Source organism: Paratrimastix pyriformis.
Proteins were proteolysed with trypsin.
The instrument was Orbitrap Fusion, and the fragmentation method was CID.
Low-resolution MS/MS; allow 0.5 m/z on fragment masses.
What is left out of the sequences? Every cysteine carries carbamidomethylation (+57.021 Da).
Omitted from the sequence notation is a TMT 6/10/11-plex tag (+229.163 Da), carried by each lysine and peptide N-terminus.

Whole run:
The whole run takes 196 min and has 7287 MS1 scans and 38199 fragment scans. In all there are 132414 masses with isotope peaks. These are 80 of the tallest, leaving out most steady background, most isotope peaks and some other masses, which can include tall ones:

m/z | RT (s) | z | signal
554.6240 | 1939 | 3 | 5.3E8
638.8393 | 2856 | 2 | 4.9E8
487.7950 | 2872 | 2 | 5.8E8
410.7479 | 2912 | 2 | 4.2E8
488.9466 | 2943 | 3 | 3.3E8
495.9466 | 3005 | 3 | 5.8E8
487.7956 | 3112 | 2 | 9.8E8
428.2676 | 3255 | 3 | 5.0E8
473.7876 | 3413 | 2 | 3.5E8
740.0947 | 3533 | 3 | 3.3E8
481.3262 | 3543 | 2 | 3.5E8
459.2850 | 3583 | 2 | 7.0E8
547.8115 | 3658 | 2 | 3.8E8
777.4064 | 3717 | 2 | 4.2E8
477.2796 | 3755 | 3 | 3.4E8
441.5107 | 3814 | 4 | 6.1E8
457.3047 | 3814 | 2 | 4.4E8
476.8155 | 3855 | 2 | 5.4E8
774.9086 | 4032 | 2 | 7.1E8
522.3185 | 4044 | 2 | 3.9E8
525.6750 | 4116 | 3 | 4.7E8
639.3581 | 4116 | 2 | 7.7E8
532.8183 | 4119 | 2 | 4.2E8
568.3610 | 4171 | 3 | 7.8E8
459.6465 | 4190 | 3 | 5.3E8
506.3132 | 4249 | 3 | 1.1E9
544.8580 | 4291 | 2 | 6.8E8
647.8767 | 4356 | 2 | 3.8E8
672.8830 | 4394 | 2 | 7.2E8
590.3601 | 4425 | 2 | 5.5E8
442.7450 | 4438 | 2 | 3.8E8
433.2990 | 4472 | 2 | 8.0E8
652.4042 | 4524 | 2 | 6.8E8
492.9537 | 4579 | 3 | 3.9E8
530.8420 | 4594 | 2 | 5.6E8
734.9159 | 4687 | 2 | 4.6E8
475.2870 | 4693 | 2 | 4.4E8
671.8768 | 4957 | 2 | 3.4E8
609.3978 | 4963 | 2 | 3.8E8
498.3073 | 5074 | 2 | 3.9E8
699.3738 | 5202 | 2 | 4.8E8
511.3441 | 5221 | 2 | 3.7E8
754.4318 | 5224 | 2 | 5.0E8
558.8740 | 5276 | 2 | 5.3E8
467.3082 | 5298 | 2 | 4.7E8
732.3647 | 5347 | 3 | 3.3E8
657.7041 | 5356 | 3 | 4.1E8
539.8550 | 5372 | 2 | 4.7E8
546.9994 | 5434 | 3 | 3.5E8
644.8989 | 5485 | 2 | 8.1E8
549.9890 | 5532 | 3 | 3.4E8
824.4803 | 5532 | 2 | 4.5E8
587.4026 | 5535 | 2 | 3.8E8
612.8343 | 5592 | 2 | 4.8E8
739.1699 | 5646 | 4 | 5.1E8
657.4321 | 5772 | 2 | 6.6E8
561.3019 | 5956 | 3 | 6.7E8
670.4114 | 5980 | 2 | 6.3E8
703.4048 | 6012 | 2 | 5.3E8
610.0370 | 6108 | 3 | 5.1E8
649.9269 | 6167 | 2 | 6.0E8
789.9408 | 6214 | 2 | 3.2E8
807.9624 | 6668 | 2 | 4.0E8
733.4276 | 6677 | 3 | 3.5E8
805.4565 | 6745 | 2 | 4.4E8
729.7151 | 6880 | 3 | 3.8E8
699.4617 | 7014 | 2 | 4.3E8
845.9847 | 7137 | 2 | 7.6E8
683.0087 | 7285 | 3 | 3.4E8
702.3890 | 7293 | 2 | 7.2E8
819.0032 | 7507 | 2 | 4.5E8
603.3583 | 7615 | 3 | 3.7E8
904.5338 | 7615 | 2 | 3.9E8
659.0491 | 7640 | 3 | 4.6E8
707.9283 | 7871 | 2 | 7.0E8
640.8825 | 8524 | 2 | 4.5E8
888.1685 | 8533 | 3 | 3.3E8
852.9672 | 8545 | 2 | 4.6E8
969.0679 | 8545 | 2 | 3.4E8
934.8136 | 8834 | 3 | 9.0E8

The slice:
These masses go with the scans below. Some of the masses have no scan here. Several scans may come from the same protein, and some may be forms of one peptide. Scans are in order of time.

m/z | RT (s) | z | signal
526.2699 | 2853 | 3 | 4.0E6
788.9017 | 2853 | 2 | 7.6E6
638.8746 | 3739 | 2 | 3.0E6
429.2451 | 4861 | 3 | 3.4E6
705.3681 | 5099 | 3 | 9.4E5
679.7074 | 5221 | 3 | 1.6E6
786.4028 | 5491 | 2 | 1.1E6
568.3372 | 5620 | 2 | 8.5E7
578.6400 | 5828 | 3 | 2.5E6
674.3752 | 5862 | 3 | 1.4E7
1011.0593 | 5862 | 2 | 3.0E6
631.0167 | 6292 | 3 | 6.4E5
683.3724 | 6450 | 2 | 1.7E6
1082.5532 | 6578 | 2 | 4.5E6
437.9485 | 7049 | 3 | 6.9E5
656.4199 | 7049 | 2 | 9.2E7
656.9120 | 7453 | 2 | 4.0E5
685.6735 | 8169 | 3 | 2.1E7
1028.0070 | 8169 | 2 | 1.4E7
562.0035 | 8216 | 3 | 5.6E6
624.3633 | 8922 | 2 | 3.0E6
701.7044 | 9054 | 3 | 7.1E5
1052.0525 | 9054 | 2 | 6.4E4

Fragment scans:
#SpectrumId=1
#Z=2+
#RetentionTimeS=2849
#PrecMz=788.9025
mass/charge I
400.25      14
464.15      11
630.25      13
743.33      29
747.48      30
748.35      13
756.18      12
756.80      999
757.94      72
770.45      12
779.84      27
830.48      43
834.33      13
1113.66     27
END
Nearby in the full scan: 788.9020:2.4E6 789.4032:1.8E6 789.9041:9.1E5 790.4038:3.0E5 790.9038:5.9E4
Assignment: AGGSQLSPGEAM[Oxidation]AR
Certainty: good, 90%
From: Ubiquitinconjugating enzyme subfamily protein (PAPYR_6789, A0ABQ8UK41)
Fragment annotation: 830.48 -> b7, 747.48 -> y7, 743.33 -> b6, 779.84 -> prec-H2O(2+), 1113.66 -> b10, 630.25 -> b5, 748.35 -> y7 isotope, 464.15 -> y4

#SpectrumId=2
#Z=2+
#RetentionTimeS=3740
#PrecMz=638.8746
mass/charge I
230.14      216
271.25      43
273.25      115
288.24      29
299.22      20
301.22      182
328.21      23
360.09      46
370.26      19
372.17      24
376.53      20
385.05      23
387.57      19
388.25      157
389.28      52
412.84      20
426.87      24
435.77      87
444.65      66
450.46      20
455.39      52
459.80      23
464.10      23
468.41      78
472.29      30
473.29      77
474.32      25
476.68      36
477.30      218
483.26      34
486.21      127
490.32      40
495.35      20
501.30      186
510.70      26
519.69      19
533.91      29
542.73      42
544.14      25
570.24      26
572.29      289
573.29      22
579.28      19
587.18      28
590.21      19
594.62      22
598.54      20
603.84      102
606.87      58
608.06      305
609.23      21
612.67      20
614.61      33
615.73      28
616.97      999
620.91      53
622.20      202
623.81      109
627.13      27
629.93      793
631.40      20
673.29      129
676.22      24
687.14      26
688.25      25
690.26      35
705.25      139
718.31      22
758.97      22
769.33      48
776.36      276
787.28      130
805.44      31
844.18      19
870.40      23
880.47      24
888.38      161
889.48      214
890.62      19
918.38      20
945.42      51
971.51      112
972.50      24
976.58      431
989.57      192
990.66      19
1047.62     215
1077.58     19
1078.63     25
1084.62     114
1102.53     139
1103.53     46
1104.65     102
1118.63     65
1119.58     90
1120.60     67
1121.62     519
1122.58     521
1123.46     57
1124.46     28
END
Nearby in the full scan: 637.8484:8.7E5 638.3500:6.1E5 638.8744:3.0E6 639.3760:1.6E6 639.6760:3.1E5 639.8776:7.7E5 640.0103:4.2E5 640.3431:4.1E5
Assignment: ASLATNTTLR
Certainty: firm, 99%
From: Ubiquitinconjugating enzyme subfamily protein (PAPYR_6789, A0ABQ8UK41)
Fragment annotation: 629.93 -> prec-H2O(2+), 976.58 -> y9, 572.29 -> b4, 776.36 -> y7, 889.48 -> y8, 989.57 -> b8, 501.30 -> b3, 301.22 -> b1, 888.38 -> b7, 388.25 -> b2, 705.25 -> y6, 1102.53 -> b9, 787.28 -> b6, 673.29 -> b5, 273.25 -> a1, 1084.62 -> b9-H2O, 971.51 -> b8-H2O, 769.33 -> b6-H2O, 360.09 -> a2, 1103.53 -> b9 isotope, 490.32 -> y4, 483.26 -> b3-H2O, 472.29 -> y4-H2O, 288.24 -> y2, 372.17 -> y3-NH3, 870.40 -> b7-H2O, 573.29 -> b4 isotope, 890.62 -> y8 isotope, 990.66 -> b8 isotope

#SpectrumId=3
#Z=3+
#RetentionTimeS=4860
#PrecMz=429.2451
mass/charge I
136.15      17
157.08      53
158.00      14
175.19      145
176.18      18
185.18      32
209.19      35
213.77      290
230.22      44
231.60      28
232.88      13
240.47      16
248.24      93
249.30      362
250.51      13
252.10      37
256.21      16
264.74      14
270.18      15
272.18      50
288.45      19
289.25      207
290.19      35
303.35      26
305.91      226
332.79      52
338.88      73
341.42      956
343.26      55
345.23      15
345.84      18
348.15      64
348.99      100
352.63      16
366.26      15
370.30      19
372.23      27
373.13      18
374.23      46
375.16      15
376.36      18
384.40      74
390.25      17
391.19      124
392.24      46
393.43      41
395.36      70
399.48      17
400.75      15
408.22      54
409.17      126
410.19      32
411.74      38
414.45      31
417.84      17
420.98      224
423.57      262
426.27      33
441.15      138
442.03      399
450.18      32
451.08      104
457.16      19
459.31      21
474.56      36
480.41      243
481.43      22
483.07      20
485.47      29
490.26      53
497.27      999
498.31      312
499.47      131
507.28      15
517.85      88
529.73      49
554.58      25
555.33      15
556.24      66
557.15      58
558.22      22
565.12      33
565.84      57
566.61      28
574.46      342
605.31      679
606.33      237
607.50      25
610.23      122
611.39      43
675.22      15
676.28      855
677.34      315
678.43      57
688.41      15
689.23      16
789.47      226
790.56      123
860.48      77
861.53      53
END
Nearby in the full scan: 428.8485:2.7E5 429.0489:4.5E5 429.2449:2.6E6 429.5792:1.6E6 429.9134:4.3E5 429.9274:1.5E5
Assignment: LFDALAHNR
Certainty: firm, 99%
From: Ubiquitinconjugating enzyme subfamily protein (PAPYR_6789, A0ABQ8UK41)
Fragment annotation: 497.27 -> y4, 341.42 -> y6(2+), 676.28 -> b4, 605.31 -> b3, 249.30 -> y4(2+), 677.34 -> b4 isotope, 498.31 -> y4 isotope, 213.77 -> y3(2+), 423.57 -> prec-H2O(3+), 606.33 -> b3 isotope, 305.91 -> y5(2+), 789.47 -> b5, 289.25 -> y2, 175.19 -> y1, 409.17 -> y3-NH3, 790.56 -> b5 isotope, 610.23 -> y5, 860.48 -> b6, 343.26 -> b1, 408.22 -> y3-H2O, 861.53 -> b6 isotope, 611.39 -> y5 isotope, 426.27 -> y3, 410.19 -> y3-NH3 isotope

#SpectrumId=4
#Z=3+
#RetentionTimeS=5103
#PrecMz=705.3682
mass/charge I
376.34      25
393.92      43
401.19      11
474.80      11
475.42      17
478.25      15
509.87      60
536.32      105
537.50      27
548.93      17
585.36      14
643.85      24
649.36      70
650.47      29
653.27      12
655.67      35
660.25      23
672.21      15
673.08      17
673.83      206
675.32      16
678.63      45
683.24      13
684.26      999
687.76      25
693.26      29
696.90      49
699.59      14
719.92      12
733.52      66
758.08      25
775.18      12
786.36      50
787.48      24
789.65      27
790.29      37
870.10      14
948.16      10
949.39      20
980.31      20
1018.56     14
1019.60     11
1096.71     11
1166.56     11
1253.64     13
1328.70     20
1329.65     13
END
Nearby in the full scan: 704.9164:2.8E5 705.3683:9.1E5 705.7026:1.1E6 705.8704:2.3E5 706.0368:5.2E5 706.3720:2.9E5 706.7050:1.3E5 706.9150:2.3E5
Assignment: NQLSM[Oxidation]QAFYHLCK
Certainty: firm, 99%
From: Ubiquitinconjugating enzyme subfamily protein (PAPYR_6789, A0ABQ8UK41)
Fragment annotation: 536.32 -> y2, 649.36 -> y3, 733.52 -> b10(2+), 509.87 -> b7(2+), 786.36 -> y4, 393.92 -> y4(2+), 650.47 -> y3 isotope, 537.50 -> y2 isotope, 376.34 -> y1, 787.48 -> y4 isotope, 1328.70 -> b9, 949.39 -> y5, 1018.56 -> b7, 1329.65 -> b9 isotope, 1019.60 -> b7 isotope

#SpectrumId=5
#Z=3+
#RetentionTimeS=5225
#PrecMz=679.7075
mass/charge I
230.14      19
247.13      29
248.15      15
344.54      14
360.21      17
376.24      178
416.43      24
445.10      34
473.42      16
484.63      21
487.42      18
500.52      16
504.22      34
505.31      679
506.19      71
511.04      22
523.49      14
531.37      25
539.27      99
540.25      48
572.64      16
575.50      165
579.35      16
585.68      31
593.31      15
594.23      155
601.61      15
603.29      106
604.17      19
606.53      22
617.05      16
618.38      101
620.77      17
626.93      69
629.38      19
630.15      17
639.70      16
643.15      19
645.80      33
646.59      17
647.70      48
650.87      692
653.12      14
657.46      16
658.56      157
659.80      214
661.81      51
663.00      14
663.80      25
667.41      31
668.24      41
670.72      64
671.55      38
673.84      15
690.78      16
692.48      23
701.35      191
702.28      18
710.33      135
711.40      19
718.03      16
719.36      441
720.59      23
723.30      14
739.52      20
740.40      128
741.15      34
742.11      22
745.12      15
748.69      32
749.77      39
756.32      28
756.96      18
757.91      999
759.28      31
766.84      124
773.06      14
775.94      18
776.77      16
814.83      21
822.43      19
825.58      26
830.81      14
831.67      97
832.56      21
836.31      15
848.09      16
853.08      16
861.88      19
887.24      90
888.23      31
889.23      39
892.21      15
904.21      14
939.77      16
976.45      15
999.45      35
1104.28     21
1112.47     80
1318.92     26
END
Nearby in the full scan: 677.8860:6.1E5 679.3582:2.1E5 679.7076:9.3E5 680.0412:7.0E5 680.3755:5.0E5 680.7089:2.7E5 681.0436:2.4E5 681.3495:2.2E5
Assignment: M[Oxidation]NGNNLSQTITIEK
Certainty: firm, 99%
From: Ubiquitinconjugating enzyme subfamily protein (PAPYR_6789, A0ABQ8UK41)
Fragment annotation: 757.91 -> b12-H2O(2+), 650.87 -> b10-H2O(2+), 505.31 -> y2, 719.36 -> y4, 659.80 -> b10(2+), 701.35 -> y4-H2O or b11-H2O(2+), 376.24 -> y1, 594.23 -> b9-H2O(2+), 710.33 -> b11(2+), 766.84 -> b12(2+), 603.29 -> b9(2+), 618.38 -> y3, 831.67 -> b13(2+), 506.19 -> y2 isotope, 889.23 -> b6, 759.28 -> b5-NH3

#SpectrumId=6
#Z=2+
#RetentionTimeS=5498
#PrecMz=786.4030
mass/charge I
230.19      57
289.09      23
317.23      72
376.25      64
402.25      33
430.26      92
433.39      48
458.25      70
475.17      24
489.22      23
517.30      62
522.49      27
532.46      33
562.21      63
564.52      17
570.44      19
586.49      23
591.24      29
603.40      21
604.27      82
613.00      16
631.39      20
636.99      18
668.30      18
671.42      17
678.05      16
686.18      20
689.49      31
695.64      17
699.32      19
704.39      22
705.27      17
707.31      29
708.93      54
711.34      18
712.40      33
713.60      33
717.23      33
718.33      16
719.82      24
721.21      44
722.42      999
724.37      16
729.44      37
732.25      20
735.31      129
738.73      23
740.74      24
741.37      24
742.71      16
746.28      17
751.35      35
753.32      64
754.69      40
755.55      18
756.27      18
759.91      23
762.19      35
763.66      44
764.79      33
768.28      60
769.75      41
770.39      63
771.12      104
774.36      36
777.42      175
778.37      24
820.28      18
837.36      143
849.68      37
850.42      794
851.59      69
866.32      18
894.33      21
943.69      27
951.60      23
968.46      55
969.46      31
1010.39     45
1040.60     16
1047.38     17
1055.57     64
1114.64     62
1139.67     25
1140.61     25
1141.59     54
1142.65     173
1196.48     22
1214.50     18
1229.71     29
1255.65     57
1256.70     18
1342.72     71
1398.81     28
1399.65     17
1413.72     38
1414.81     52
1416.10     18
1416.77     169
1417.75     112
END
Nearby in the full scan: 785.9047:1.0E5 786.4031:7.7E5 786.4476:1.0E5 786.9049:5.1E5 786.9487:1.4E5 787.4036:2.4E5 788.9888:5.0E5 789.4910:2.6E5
Assignment: SLSSMN[Deamidated]CWK
Certainty: firm, 99%
From: Ubiquitinconjugating enzyme subfamily protein (PAPYR_6789, A0ABQ8UK41)
Fragment annotation: 722.42 -> y3, 850.42 -> b6, 777.42 -> prec-H2O(2+), 1142.65 -> y7, 837.36 -> y4, 735.31 -> b5, 430.26 -> b2, 604.27 -> b4, 317.23 -> b1, 851.59 -> b6 isotope, 376.25 -> y1, 1055.57 -> y6, 562.21 -> y2, 517.30 -> b3, 1255.65 -> y8, 968.46 -> y5, 1010.39 -> b7, 402.25 -> a2, 969.46 -> y5 isotope, 289.09 -> a1, 489.22 -> a3, 1196.48 -> b8, 704.39 -> y3-H2O, 1256.70 -> y8 isotope

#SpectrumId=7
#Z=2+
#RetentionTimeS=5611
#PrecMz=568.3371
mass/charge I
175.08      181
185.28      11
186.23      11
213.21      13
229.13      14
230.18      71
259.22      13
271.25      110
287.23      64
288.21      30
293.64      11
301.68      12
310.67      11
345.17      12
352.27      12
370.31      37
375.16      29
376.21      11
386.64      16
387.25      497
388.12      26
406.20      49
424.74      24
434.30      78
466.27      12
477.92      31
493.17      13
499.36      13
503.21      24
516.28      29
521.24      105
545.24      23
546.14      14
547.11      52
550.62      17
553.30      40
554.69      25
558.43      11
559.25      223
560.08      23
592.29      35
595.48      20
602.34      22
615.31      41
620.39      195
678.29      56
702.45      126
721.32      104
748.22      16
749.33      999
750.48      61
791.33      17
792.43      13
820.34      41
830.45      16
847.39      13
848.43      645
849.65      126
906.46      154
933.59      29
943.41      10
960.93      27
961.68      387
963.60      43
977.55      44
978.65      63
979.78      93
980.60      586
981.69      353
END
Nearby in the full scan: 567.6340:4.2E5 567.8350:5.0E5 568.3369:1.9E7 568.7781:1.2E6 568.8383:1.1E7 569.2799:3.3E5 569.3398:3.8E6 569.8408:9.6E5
Assignment: GFSVEVLR
Certainty: firm, 99%
From: Ubiquitinconjugating enzyme subfamily protein (PAPYR_6789, A0ABQ8UK41)
Fragment annotation: 749.33 -> b5, 848.43 -> b6, 387.25 -> y3, 961.68 -> b7, 559.25 -> prec-H2O(2+), 620.39 -> b4, 175.08 -> y1, 702.45 -> y6, 271.25 -> y2-NH3, 521.24 -> b3, 721.32 -> a5, 434.30 -> b2, 287.23 -> b1, 750.48 -> b5 isotope, 406.20 -> a2, 615.31 -> y5, 370.31 -> y3-NH3, 592.29 -> a4, 933.59 -> a7, 516.28 -> y4, 388.12 -> y3 isotope, 503.21 -> b3-H2O, 602.34 -> b4-H2O

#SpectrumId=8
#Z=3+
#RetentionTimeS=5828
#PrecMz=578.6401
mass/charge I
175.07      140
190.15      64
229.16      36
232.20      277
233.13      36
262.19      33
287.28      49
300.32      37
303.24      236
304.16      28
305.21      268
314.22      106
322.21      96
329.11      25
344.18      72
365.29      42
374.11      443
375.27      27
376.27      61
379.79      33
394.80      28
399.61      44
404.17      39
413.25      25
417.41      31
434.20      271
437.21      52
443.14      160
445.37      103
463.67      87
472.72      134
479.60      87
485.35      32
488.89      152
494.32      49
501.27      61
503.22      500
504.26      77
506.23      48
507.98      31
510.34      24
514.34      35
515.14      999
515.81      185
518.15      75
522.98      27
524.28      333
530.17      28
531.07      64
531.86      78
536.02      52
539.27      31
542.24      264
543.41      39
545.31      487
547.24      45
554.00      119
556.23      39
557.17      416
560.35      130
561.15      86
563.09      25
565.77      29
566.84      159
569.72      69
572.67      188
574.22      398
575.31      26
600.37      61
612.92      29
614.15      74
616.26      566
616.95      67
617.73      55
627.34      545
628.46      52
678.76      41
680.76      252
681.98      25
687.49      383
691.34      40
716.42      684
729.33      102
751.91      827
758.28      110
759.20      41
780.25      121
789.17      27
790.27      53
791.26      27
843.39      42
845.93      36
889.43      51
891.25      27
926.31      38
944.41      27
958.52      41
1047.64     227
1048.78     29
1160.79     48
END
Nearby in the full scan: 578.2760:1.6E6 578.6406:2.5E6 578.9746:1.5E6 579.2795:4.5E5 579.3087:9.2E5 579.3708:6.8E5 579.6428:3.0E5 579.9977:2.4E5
Assignment: VTAIDCSAIAEAAGR
Certainty: firm, 99%
From: Ubiquitinconjugating enzyme subfamily protein (PAPYR_6789, A0ABQ8UK41)
Fragment annotation: 515.14 -> b8-H2O(2+), 751.91 -> b13(2+), 716.42 -> b12(2+), 616.26 -> b10(2+), 503.22 -> y5 or y10(2+), 374.11 -> y4, 574.22 -> y6, 687.49 -> y7, 524.28 -> b8(2+), 232.20 -> y2, 680.76 -> b11(2+), 303.24 -> y3, 1047.64 -> b8, 572.67 -> prec-H2O(3+), 488.89 -> b7(2+), 175.07 -> y1, 780.25 -> b14(2+), 758.28 -> y8, 445.37 -> b6(2+), 729.33 -> b5, 344.18 -> y7(2+), 501.27 -> b3, 889.43 -> b6, 759.20 -> y8 isotope, 379.79 -> y8(2+), 1048.78 -> b8 isotope, 375.27 -> y4 isotope, 575.31 -> y6 isotope, 329.11 -> b1

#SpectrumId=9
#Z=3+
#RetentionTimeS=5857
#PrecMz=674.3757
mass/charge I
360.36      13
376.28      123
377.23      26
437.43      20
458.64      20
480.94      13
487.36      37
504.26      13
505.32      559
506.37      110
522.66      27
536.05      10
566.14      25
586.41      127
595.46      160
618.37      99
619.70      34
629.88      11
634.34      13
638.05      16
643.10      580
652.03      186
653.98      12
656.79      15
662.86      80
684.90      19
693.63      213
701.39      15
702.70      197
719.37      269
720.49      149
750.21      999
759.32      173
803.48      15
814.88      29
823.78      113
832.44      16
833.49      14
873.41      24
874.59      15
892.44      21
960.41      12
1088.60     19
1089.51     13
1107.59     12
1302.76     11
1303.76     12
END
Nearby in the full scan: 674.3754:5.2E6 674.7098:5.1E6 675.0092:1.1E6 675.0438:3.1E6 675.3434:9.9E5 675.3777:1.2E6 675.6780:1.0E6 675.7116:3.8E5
Relative to scan 5, this peptide measures about 16.00 Da lighter. Recurring here: scan 5's y1, y2, y3 and y4. Shifted by that mass, divided by the ion's charge: scan 5's b6 to 873.41, b9(2+) to 595.46, b10(2+) to 652.03, b11(2+) to 702.70, b12(2+) to 759.32.
Assignment: MNGNNLSQTITIEK
Certainty: firm, 99%
From: Ubiquitinconjugating enzyme subfamily protein (PAPYR_6789, A0ABQ8UK41)
Fragment annotation: 750.21 -> b12-H2O(2+), 643.10 -> b10-H2O(2+), 505.32 -> y2, 719.37 -> y4, 693.63 -> b11-H2O(2+), 702.70 -> b11(2+), 652.03 -> b10(2+), 759.32 -> b12(2+), 595.46 -> b9(2+), 720.49 -> y4 isotope, 586.41 -> b9-H2O(2+), 376.28 -> y1, 823.78 -> b13(2+), 506.37 -> y2 isotope, 618.37 -> y3, 487.36 -> y2-H2O, 377.23 -> y1 isotope, 873.41 -> b6, 437.43 -> b6(2+), 874.59 -> b6 isotope, 960.41 -> b7

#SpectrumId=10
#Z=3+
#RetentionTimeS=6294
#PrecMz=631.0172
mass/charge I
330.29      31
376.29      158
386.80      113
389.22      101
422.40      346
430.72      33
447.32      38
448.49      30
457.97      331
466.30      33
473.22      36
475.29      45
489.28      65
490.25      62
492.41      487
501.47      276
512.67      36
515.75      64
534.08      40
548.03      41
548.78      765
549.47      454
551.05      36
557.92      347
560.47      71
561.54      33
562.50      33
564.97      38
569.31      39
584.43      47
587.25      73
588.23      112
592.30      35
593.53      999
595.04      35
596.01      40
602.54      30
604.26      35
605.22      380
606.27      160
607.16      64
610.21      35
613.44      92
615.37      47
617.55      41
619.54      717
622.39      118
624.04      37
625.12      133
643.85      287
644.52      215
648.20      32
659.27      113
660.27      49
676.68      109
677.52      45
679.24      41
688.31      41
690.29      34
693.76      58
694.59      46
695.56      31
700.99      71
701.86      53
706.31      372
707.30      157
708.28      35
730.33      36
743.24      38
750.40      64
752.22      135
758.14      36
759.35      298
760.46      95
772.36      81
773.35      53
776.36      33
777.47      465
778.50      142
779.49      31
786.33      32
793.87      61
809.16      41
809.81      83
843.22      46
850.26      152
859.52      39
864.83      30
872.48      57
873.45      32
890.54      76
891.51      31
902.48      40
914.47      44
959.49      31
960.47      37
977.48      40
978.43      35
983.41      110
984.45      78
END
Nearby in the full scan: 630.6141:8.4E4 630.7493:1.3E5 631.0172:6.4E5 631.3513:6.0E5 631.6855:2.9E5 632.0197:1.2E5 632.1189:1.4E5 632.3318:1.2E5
Assignment: EGTAAIAASLATN[Deamidated]TTLR
Certainty: good, 95%
From: Ubiquitinconjugating enzyme subfamily protein (PAPYR_6789, A0ABQ8UK41)
Fragment annotation: 593.53 -> b11(2+), 548.78 -> b10-H2O(2+), 492.41 -> b9-H2O(2+), 777.47 -> y7, 605.22 -> y5, 706.31 -> y6, 557.92 -> b10(2+), 422.40 -> b7(2+), 457.97 -> b8(2+), 759.35 -> y7-H2O, 501.47 -> b9(2+), 606.27 -> y5 isotope, 707.30 -> y6 isotope, 778.50 -> y7 isotope, 752.22 -> b14(2+), 625.12 -> prec-H2O(3+), 386.80 -> b6(2+), 659.27 -> b5, 588.23 -> b4, 983.41 -> b9-H2O, 389.22 -> y3, 760.46 -> y7-H2O isotope, 772.36 -> b6, 984.45 -> b9-H2O isotope, 660.27 -> b5 isotope, 914.47 -> b8, 977.48 -> y9

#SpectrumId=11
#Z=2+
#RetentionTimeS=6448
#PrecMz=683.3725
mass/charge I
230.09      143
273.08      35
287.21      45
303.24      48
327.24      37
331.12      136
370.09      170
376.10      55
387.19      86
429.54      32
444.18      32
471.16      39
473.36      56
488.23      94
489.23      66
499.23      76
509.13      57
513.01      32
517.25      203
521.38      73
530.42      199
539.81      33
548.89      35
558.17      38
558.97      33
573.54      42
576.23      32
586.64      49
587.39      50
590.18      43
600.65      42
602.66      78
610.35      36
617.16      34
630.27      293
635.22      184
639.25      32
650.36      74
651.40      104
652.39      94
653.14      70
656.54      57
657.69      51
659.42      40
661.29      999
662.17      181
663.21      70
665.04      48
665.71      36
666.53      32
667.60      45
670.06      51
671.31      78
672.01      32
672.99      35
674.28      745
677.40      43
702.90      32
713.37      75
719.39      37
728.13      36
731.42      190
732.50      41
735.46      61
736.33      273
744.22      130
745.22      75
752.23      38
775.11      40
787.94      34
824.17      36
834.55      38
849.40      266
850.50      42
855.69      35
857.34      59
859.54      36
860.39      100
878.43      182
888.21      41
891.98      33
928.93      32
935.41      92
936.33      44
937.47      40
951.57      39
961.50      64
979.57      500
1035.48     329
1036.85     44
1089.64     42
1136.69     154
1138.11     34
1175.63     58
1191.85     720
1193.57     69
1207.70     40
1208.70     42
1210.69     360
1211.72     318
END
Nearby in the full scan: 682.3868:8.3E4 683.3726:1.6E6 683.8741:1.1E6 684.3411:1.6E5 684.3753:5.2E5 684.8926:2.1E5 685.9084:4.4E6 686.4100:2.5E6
Assignment: TWITFTPDR
Certainty: firm, 99%
From: Ubiquitinconjugating enzyme subfamily protein (PAPYR_6789, A0ABQ8UK41)
Fragment annotation: 674.28 -> prec-H2O(2+), 979.57 -> b6, 1035.48 -> y8, 630.27 -> b3, 736.33 -> y6, 849.40 -> y7, 517.25 -> b2, 731.42 -> b4, 635.22 -> y5, 878.43 -> b5, 370.09 -> y3-NH3, 331.12 -> b1, 860.39 -> b5-H2O, 488.23 -> y4, 387.19 -> y3, 499.23 -> b2-H2O, 713.37 -> b4-H2O, 961.50 -> b6-H2O, 303.24 -> a1, 732.50 -> b4 isotope, 471.16 -> y4-NH3, 273.08 -> y2-NH3

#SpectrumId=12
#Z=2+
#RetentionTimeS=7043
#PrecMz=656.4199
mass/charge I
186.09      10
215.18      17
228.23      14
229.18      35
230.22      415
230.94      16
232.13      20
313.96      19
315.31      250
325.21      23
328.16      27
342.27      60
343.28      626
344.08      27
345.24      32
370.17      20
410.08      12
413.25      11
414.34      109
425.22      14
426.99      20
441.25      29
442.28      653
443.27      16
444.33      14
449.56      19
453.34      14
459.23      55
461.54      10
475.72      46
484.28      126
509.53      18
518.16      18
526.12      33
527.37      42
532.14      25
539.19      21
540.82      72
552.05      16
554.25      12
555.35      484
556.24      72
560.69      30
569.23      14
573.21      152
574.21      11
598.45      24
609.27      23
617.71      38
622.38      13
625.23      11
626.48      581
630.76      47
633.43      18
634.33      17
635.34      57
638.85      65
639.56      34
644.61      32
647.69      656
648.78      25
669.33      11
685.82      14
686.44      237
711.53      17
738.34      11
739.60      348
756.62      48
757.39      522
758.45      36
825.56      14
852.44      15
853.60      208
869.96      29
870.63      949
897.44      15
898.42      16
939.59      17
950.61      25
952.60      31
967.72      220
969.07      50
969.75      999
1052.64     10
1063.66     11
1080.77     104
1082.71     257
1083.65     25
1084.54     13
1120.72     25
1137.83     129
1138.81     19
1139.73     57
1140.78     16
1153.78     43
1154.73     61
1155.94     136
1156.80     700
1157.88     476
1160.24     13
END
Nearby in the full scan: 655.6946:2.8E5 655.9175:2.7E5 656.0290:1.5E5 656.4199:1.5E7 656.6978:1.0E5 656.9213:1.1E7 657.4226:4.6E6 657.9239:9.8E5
Assignment: LVLALNNLGR
Certainty: firm, 99%
From: Ubiquitinconjugating enzyme subfamily protein (PAPYR_6789, A0ABQ8UK41)
Fragment annotation: 969.75 -> y9, 870.63 -> y8, 647.69 -> prec-H2O(2+), 442.28 -> b2, 343.28 -> b1, 626.48 -> b4, 757.39 -> y7, 555.35 -> b3, 739.60 -> b5, 315.31 -> a1, 686.44 -> y6, 967.72 -> b7, 853.60 -> b6, 573.21 -> y5, 1137.83 -> b9, 414.34 -> a2, 1080.77 -> b8, 459.23 -> y4, 527.37 -> a3, 758.45 -> y7 isotope, 345.24 -> y3, 952.60 -> y9-NH3, 441.25 -> y4-H2O, 328.16 -> y3-NH3, 950.61 -> b7-NH3, 1120.72 -> b9-NH3, 598.45 -> a4, 1138.81 -> b9 isotope, 443.27 -> b2 isotope, 574.21 -> y5 isotope

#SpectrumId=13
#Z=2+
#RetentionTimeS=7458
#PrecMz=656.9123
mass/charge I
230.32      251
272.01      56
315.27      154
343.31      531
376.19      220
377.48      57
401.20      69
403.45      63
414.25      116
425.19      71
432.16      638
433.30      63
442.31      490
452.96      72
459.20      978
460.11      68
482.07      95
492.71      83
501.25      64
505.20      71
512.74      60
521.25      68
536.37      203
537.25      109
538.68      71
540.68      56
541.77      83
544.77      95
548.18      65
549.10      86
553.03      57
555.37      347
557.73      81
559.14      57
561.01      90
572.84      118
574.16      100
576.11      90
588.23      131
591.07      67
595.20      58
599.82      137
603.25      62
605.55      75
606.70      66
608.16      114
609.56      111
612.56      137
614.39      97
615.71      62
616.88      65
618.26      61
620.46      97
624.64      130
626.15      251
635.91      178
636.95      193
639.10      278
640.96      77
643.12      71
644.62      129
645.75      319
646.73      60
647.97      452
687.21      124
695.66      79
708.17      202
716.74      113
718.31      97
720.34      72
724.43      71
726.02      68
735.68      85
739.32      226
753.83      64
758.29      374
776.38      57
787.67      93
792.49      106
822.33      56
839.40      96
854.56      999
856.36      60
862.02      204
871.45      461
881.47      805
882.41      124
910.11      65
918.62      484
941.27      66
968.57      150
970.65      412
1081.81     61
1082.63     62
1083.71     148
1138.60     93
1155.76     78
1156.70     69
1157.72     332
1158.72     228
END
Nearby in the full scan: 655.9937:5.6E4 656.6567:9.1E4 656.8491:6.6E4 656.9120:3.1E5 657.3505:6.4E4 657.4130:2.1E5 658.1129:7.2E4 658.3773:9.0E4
Compared with scan 12, the neutral mass is about 0.98 Da heavier. Recurring here: that scan's b1, b2, b3, b5 and y4.
Assignment: LVLALN[Deamidated]NLGR
Certainty: firm, 99%
From: Ubiquitinconjugating enzyme subfamily protein (PAPYR_6789, A0ABQ8UK41)
Fragment annotation: 854.56 -> b6, 459.20 -> y4, 343.31 -> b1, 442.31 -> b2, 871.45 -> y8, 647.97 -> prec-H2O(2+), 970.65 -> y9, 758.29 -> y7, 555.37 -> b3, 739.32 -> b5, 315.27 -> a1, 968.57 -> b7, 687.21 -> y6, 414.25 -> a2, 574.16 -> y5, 1138.60 -> b9, 460.11 -> y4 isotope, 1081.81 -> b8

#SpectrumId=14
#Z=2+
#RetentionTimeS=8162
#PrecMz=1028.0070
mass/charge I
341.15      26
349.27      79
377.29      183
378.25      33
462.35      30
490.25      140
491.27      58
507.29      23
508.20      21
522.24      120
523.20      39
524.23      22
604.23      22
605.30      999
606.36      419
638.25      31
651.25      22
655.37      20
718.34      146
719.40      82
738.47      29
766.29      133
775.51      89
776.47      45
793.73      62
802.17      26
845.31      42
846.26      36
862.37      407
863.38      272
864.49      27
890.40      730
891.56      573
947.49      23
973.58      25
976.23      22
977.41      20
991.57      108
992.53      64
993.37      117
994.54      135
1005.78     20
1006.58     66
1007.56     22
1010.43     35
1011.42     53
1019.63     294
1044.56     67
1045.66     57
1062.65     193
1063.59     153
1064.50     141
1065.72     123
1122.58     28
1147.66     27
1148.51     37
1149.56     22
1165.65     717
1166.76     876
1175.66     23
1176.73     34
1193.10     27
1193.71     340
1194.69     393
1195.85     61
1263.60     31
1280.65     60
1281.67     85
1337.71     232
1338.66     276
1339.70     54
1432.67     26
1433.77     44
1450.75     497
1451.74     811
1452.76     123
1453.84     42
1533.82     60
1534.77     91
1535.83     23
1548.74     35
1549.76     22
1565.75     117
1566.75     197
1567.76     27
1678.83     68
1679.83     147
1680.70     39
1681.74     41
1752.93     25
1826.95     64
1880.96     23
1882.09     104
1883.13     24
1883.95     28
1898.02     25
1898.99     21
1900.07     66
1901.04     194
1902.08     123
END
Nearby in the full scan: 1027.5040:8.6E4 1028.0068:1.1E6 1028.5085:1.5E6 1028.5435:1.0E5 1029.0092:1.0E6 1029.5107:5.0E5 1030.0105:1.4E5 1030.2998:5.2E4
Assignment: FLDLGDTAMPNEFAER
Certainty: firm, 99%
From: Ubiquitinconjugating enzyme subfamily protein (PAPYR_6789, A0ABQ8UK41)
Fragment annotation: 605.30 -> b3, 890.40 -> b6, 1165.65 -> y10, 1450.75 -> y13, 606.36 -> b3 isotope, 862.37 -> y7, 1193.71 -> b9, 863.38 -> y7 isotope, 1337.71 -> y12, 1062.65 -> b8, 377.29 -> b1, 1063.59 -> b8 isotope, 718.34 -> b4, 490.25 -> b2, 522.24 -> y4, 1565.75 -> y14, 993.37 -> y8, 991.57 -> b7, 775.51 -> b5, 719.40 -> b4 isotope, 349.27 -> a1, 1678.83 -> y15, 1044.56 -> b8-H2O, 992.53 -> b7 isotope, 1280.65 -> y11, 1533.82 -> b12, 491.27 -> b2 isotope, 776.47 -> b5 isotope, 1433.77 -> y13-NH3, 523.20 -> y4 isotope, 1148.51 -> y10-NH3, 1548.74 -> y14-NH3, 378.25 -> b1 isotope, 1263.60 -> y11-NH3, 462.35 -> a2, 1147.66 -> y10-H2O, 1432.67 -> y13-H2O, 973.58 -> b7-H2O, 1175.66 -> b9-H2O, 1880.96 -> b15, 1549.76 -> y14-NH3 isotope, 651.25 -> y5, 1149.56 -> y10-NH3 isotope

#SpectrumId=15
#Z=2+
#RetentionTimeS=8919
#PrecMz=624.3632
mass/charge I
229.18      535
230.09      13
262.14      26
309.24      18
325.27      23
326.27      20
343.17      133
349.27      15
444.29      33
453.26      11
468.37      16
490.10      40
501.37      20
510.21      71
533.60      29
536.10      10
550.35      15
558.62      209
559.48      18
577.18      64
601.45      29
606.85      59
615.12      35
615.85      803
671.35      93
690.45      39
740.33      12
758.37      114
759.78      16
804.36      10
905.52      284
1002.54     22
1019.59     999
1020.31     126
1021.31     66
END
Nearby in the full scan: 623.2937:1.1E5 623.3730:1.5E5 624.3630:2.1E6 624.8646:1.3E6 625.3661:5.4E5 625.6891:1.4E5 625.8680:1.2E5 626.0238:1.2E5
Assignment: TLNLSFNPL
Certainty: firm, 99%
From: Ubiquitinconjugating enzyme subfamily protein (PAPYR_6789, A0ABQ8UK41)
Fragment annotation: 1019.59 -> b7, 229.18 -> y2, 905.52 -> b6, 558.62 -> b3, 343.17 -> y3, 758.37 -> b5, 671.35 -> b4, 577.18 -> y5, 490.10 -> y4, 690.45 -> y6, 444.29 -> b2, 325.27 -> y3-H2O, 1002.54 -> b7-NH3, 559.48 -> b3 isotope

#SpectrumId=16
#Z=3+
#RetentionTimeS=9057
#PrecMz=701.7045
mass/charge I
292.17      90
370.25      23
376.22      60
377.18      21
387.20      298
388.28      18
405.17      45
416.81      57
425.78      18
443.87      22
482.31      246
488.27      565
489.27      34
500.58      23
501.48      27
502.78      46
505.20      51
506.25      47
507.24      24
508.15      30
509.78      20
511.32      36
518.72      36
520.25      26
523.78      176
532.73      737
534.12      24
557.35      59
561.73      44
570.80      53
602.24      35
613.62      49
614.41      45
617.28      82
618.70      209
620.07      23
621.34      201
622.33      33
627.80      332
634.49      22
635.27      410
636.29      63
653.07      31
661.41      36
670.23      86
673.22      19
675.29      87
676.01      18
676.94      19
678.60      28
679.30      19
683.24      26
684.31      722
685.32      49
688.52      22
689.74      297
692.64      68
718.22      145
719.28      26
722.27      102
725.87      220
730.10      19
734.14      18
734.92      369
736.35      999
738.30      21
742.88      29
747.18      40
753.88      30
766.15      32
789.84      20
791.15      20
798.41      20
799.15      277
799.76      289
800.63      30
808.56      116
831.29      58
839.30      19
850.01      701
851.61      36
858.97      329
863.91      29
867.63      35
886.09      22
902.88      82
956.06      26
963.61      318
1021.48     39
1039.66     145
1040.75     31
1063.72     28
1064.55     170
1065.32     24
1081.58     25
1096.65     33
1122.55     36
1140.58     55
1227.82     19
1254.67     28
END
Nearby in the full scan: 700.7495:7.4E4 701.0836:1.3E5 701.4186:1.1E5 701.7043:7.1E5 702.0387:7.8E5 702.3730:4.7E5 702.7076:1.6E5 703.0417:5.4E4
Relative to scan 11, this peptide measures about 737.36 Da heavier. Shared peaks include scan 11's y3, y4, y5 and y6. Shifted by that mass: that scan's b2 to 1254.67 (b8 here).
Assignment: DYITQLTW[Trp->Kynurenin]ITFTPDR
Certainty: good, 90%
From: Ubiquitinconjugating enzyme subfamily protein (PAPYR_6789, A0ABQ8UK41)
Fragment annotation: 736.35 -> y6, 532.73 -> b7(2+), 684.31 -> b9(2+), 850.01 -> b12-H2O(2+), 488.27 -> y4, 635.27 -> y5, 734.92 -> b10(2+), 627.80 -> b8(2+) or y10(2+), 858.97 -> b12(2+), 963.61 -> b6, 387.20 -> y3, 482.31 -> b6(2+), 725.87 -> b10-H2O(2+), 621.34 -> b3, 523.78 -> b7-H2O(2+), 1064.55 -> b7, 808.56 -> b11(2+), 722.27 -> b4, 675.29 -> b9-H2O(2+), 617.28 -> y5-H2O, 636.29 -> y5 isotope, 1140.58 -> y9, 570.80 -> y9(2+), 489.27 -> y4 isotope, 622.33 -> b3 isotope, 1254.67 -> b8, 520.25 -> y8(2+), 798.41 -> y13(2+), 388.28 -> y3 isotope

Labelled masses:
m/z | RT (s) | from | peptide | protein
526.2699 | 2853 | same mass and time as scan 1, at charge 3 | AGGSQLSPGEAM[Oxidation]AR | Ubiquitinconjugating enzyme subfamily protein (A0ABQ8UK41)
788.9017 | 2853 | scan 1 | AGGSQLSPGEAM[Oxidation]AR | Ubiquitinconjugating enzyme subfamily protein (A0ABQ8UK41)
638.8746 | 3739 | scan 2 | ASLATNTTLR | Ubiquitinconjugating enzyme subfamily protein (A0ABQ8UK41)
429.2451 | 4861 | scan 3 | LFDALAHNR | Ubiquitinconjugating enzyme subfamily protein (A0ABQ8UK41)
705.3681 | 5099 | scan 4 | NQLSM[Oxidation]QAFYHLCK | Ubiquitinconjugating enzyme subfamily protein (A0ABQ8UK41)
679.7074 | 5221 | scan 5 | M[Oxidation]NGNNLSQTITIEK | Ubiquitinconjugating enzyme subfamily protein (A0ABQ8UK41)
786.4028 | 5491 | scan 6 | SLSSMN[Deamidated]CWK | Ubiquitinconjugating enzyme subfamily protein (A0ABQ8UK41)
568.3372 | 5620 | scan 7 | GFSVEVLR | Ubiquitinconjugating enzyme subfamily protein (A0ABQ8UK41)
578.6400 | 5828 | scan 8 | VTAIDCSAIAEAAGR | Ubiquitinconjugating enzyme subfamily protein (A0ABQ8UK41)
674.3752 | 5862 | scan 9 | MNGNNLSQTITIEK | Ubiquitinconjugating enzyme subfamily protein (A0ABQ8UK41)
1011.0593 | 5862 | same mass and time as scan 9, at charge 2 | MNGNNLSQTITIEK | Ubiquitinconjugating enzyme subfamily protein (A0ABQ8UK41)
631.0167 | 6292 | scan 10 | EGTAAIAASLATN[Deamidated]TTLR | Ubiquitinconjugating enzyme subfamily protein (A0ABQ8UK41)
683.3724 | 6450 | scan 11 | TWITFTPDR | Ubiquitinconjugating enzyme subfamily protein (A0ABQ8UK41)
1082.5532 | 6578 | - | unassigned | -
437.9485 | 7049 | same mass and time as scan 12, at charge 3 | LVLALNNLGR | Ubiquitinconjugating enzyme subfamily protein (A0ABQ8UK41)
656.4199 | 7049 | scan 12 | LVLALNNLGR | Ubiquitinconjugating enzyme subfamily protein (A0ABQ8UK41)
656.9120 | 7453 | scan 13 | LVLALN[Deamidated]NLGR | Ubiquitinconjugating enzyme subfamily protein (A0ABQ8UK41)
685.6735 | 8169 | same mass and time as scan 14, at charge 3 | FLDLGDTAMPNEFAER | Ubiquitinconjugating enzyme subfamily protein (A0ABQ8UK41)
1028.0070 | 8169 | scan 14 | FLDLGDTAMPNEFAER | Ubiquitinconjugating enzyme subfamily protein (A0ABQ8UK41)
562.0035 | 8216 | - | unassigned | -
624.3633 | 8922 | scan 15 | TLNLSFNPL | Ubiquitinconjugating enzyme subfamily protein (A0ABQ8UK41)
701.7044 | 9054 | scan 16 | DYITQLTW[Trp->Kynurenin]ITFTPDR | Ubiquitinconjugating enzyme subfamily protein (A0ABQ8UK41)
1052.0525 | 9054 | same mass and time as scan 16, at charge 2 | DYITQLTW[Trp->Kynurenin]ITFTPDR | Ubiquitinconjugating enzyme subfamily protein (A0ABQ8UK41)

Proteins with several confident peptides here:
- Scans 1, 2, 3, 4, 5, 6, 7, 8, 9, 10, 11, 12, 13, 14, 15 and 16: 14 peptides of Ubiquitinconjugating enzyme subfamily protein (PAPYR_6789, A0ABQ8UK41). These scans cover residues 735-749, 828-836, 912-940, 947-955, 964-972, 976-991, 1010-1022, 1030-1051 and 1118-1144 of its 1479 residues.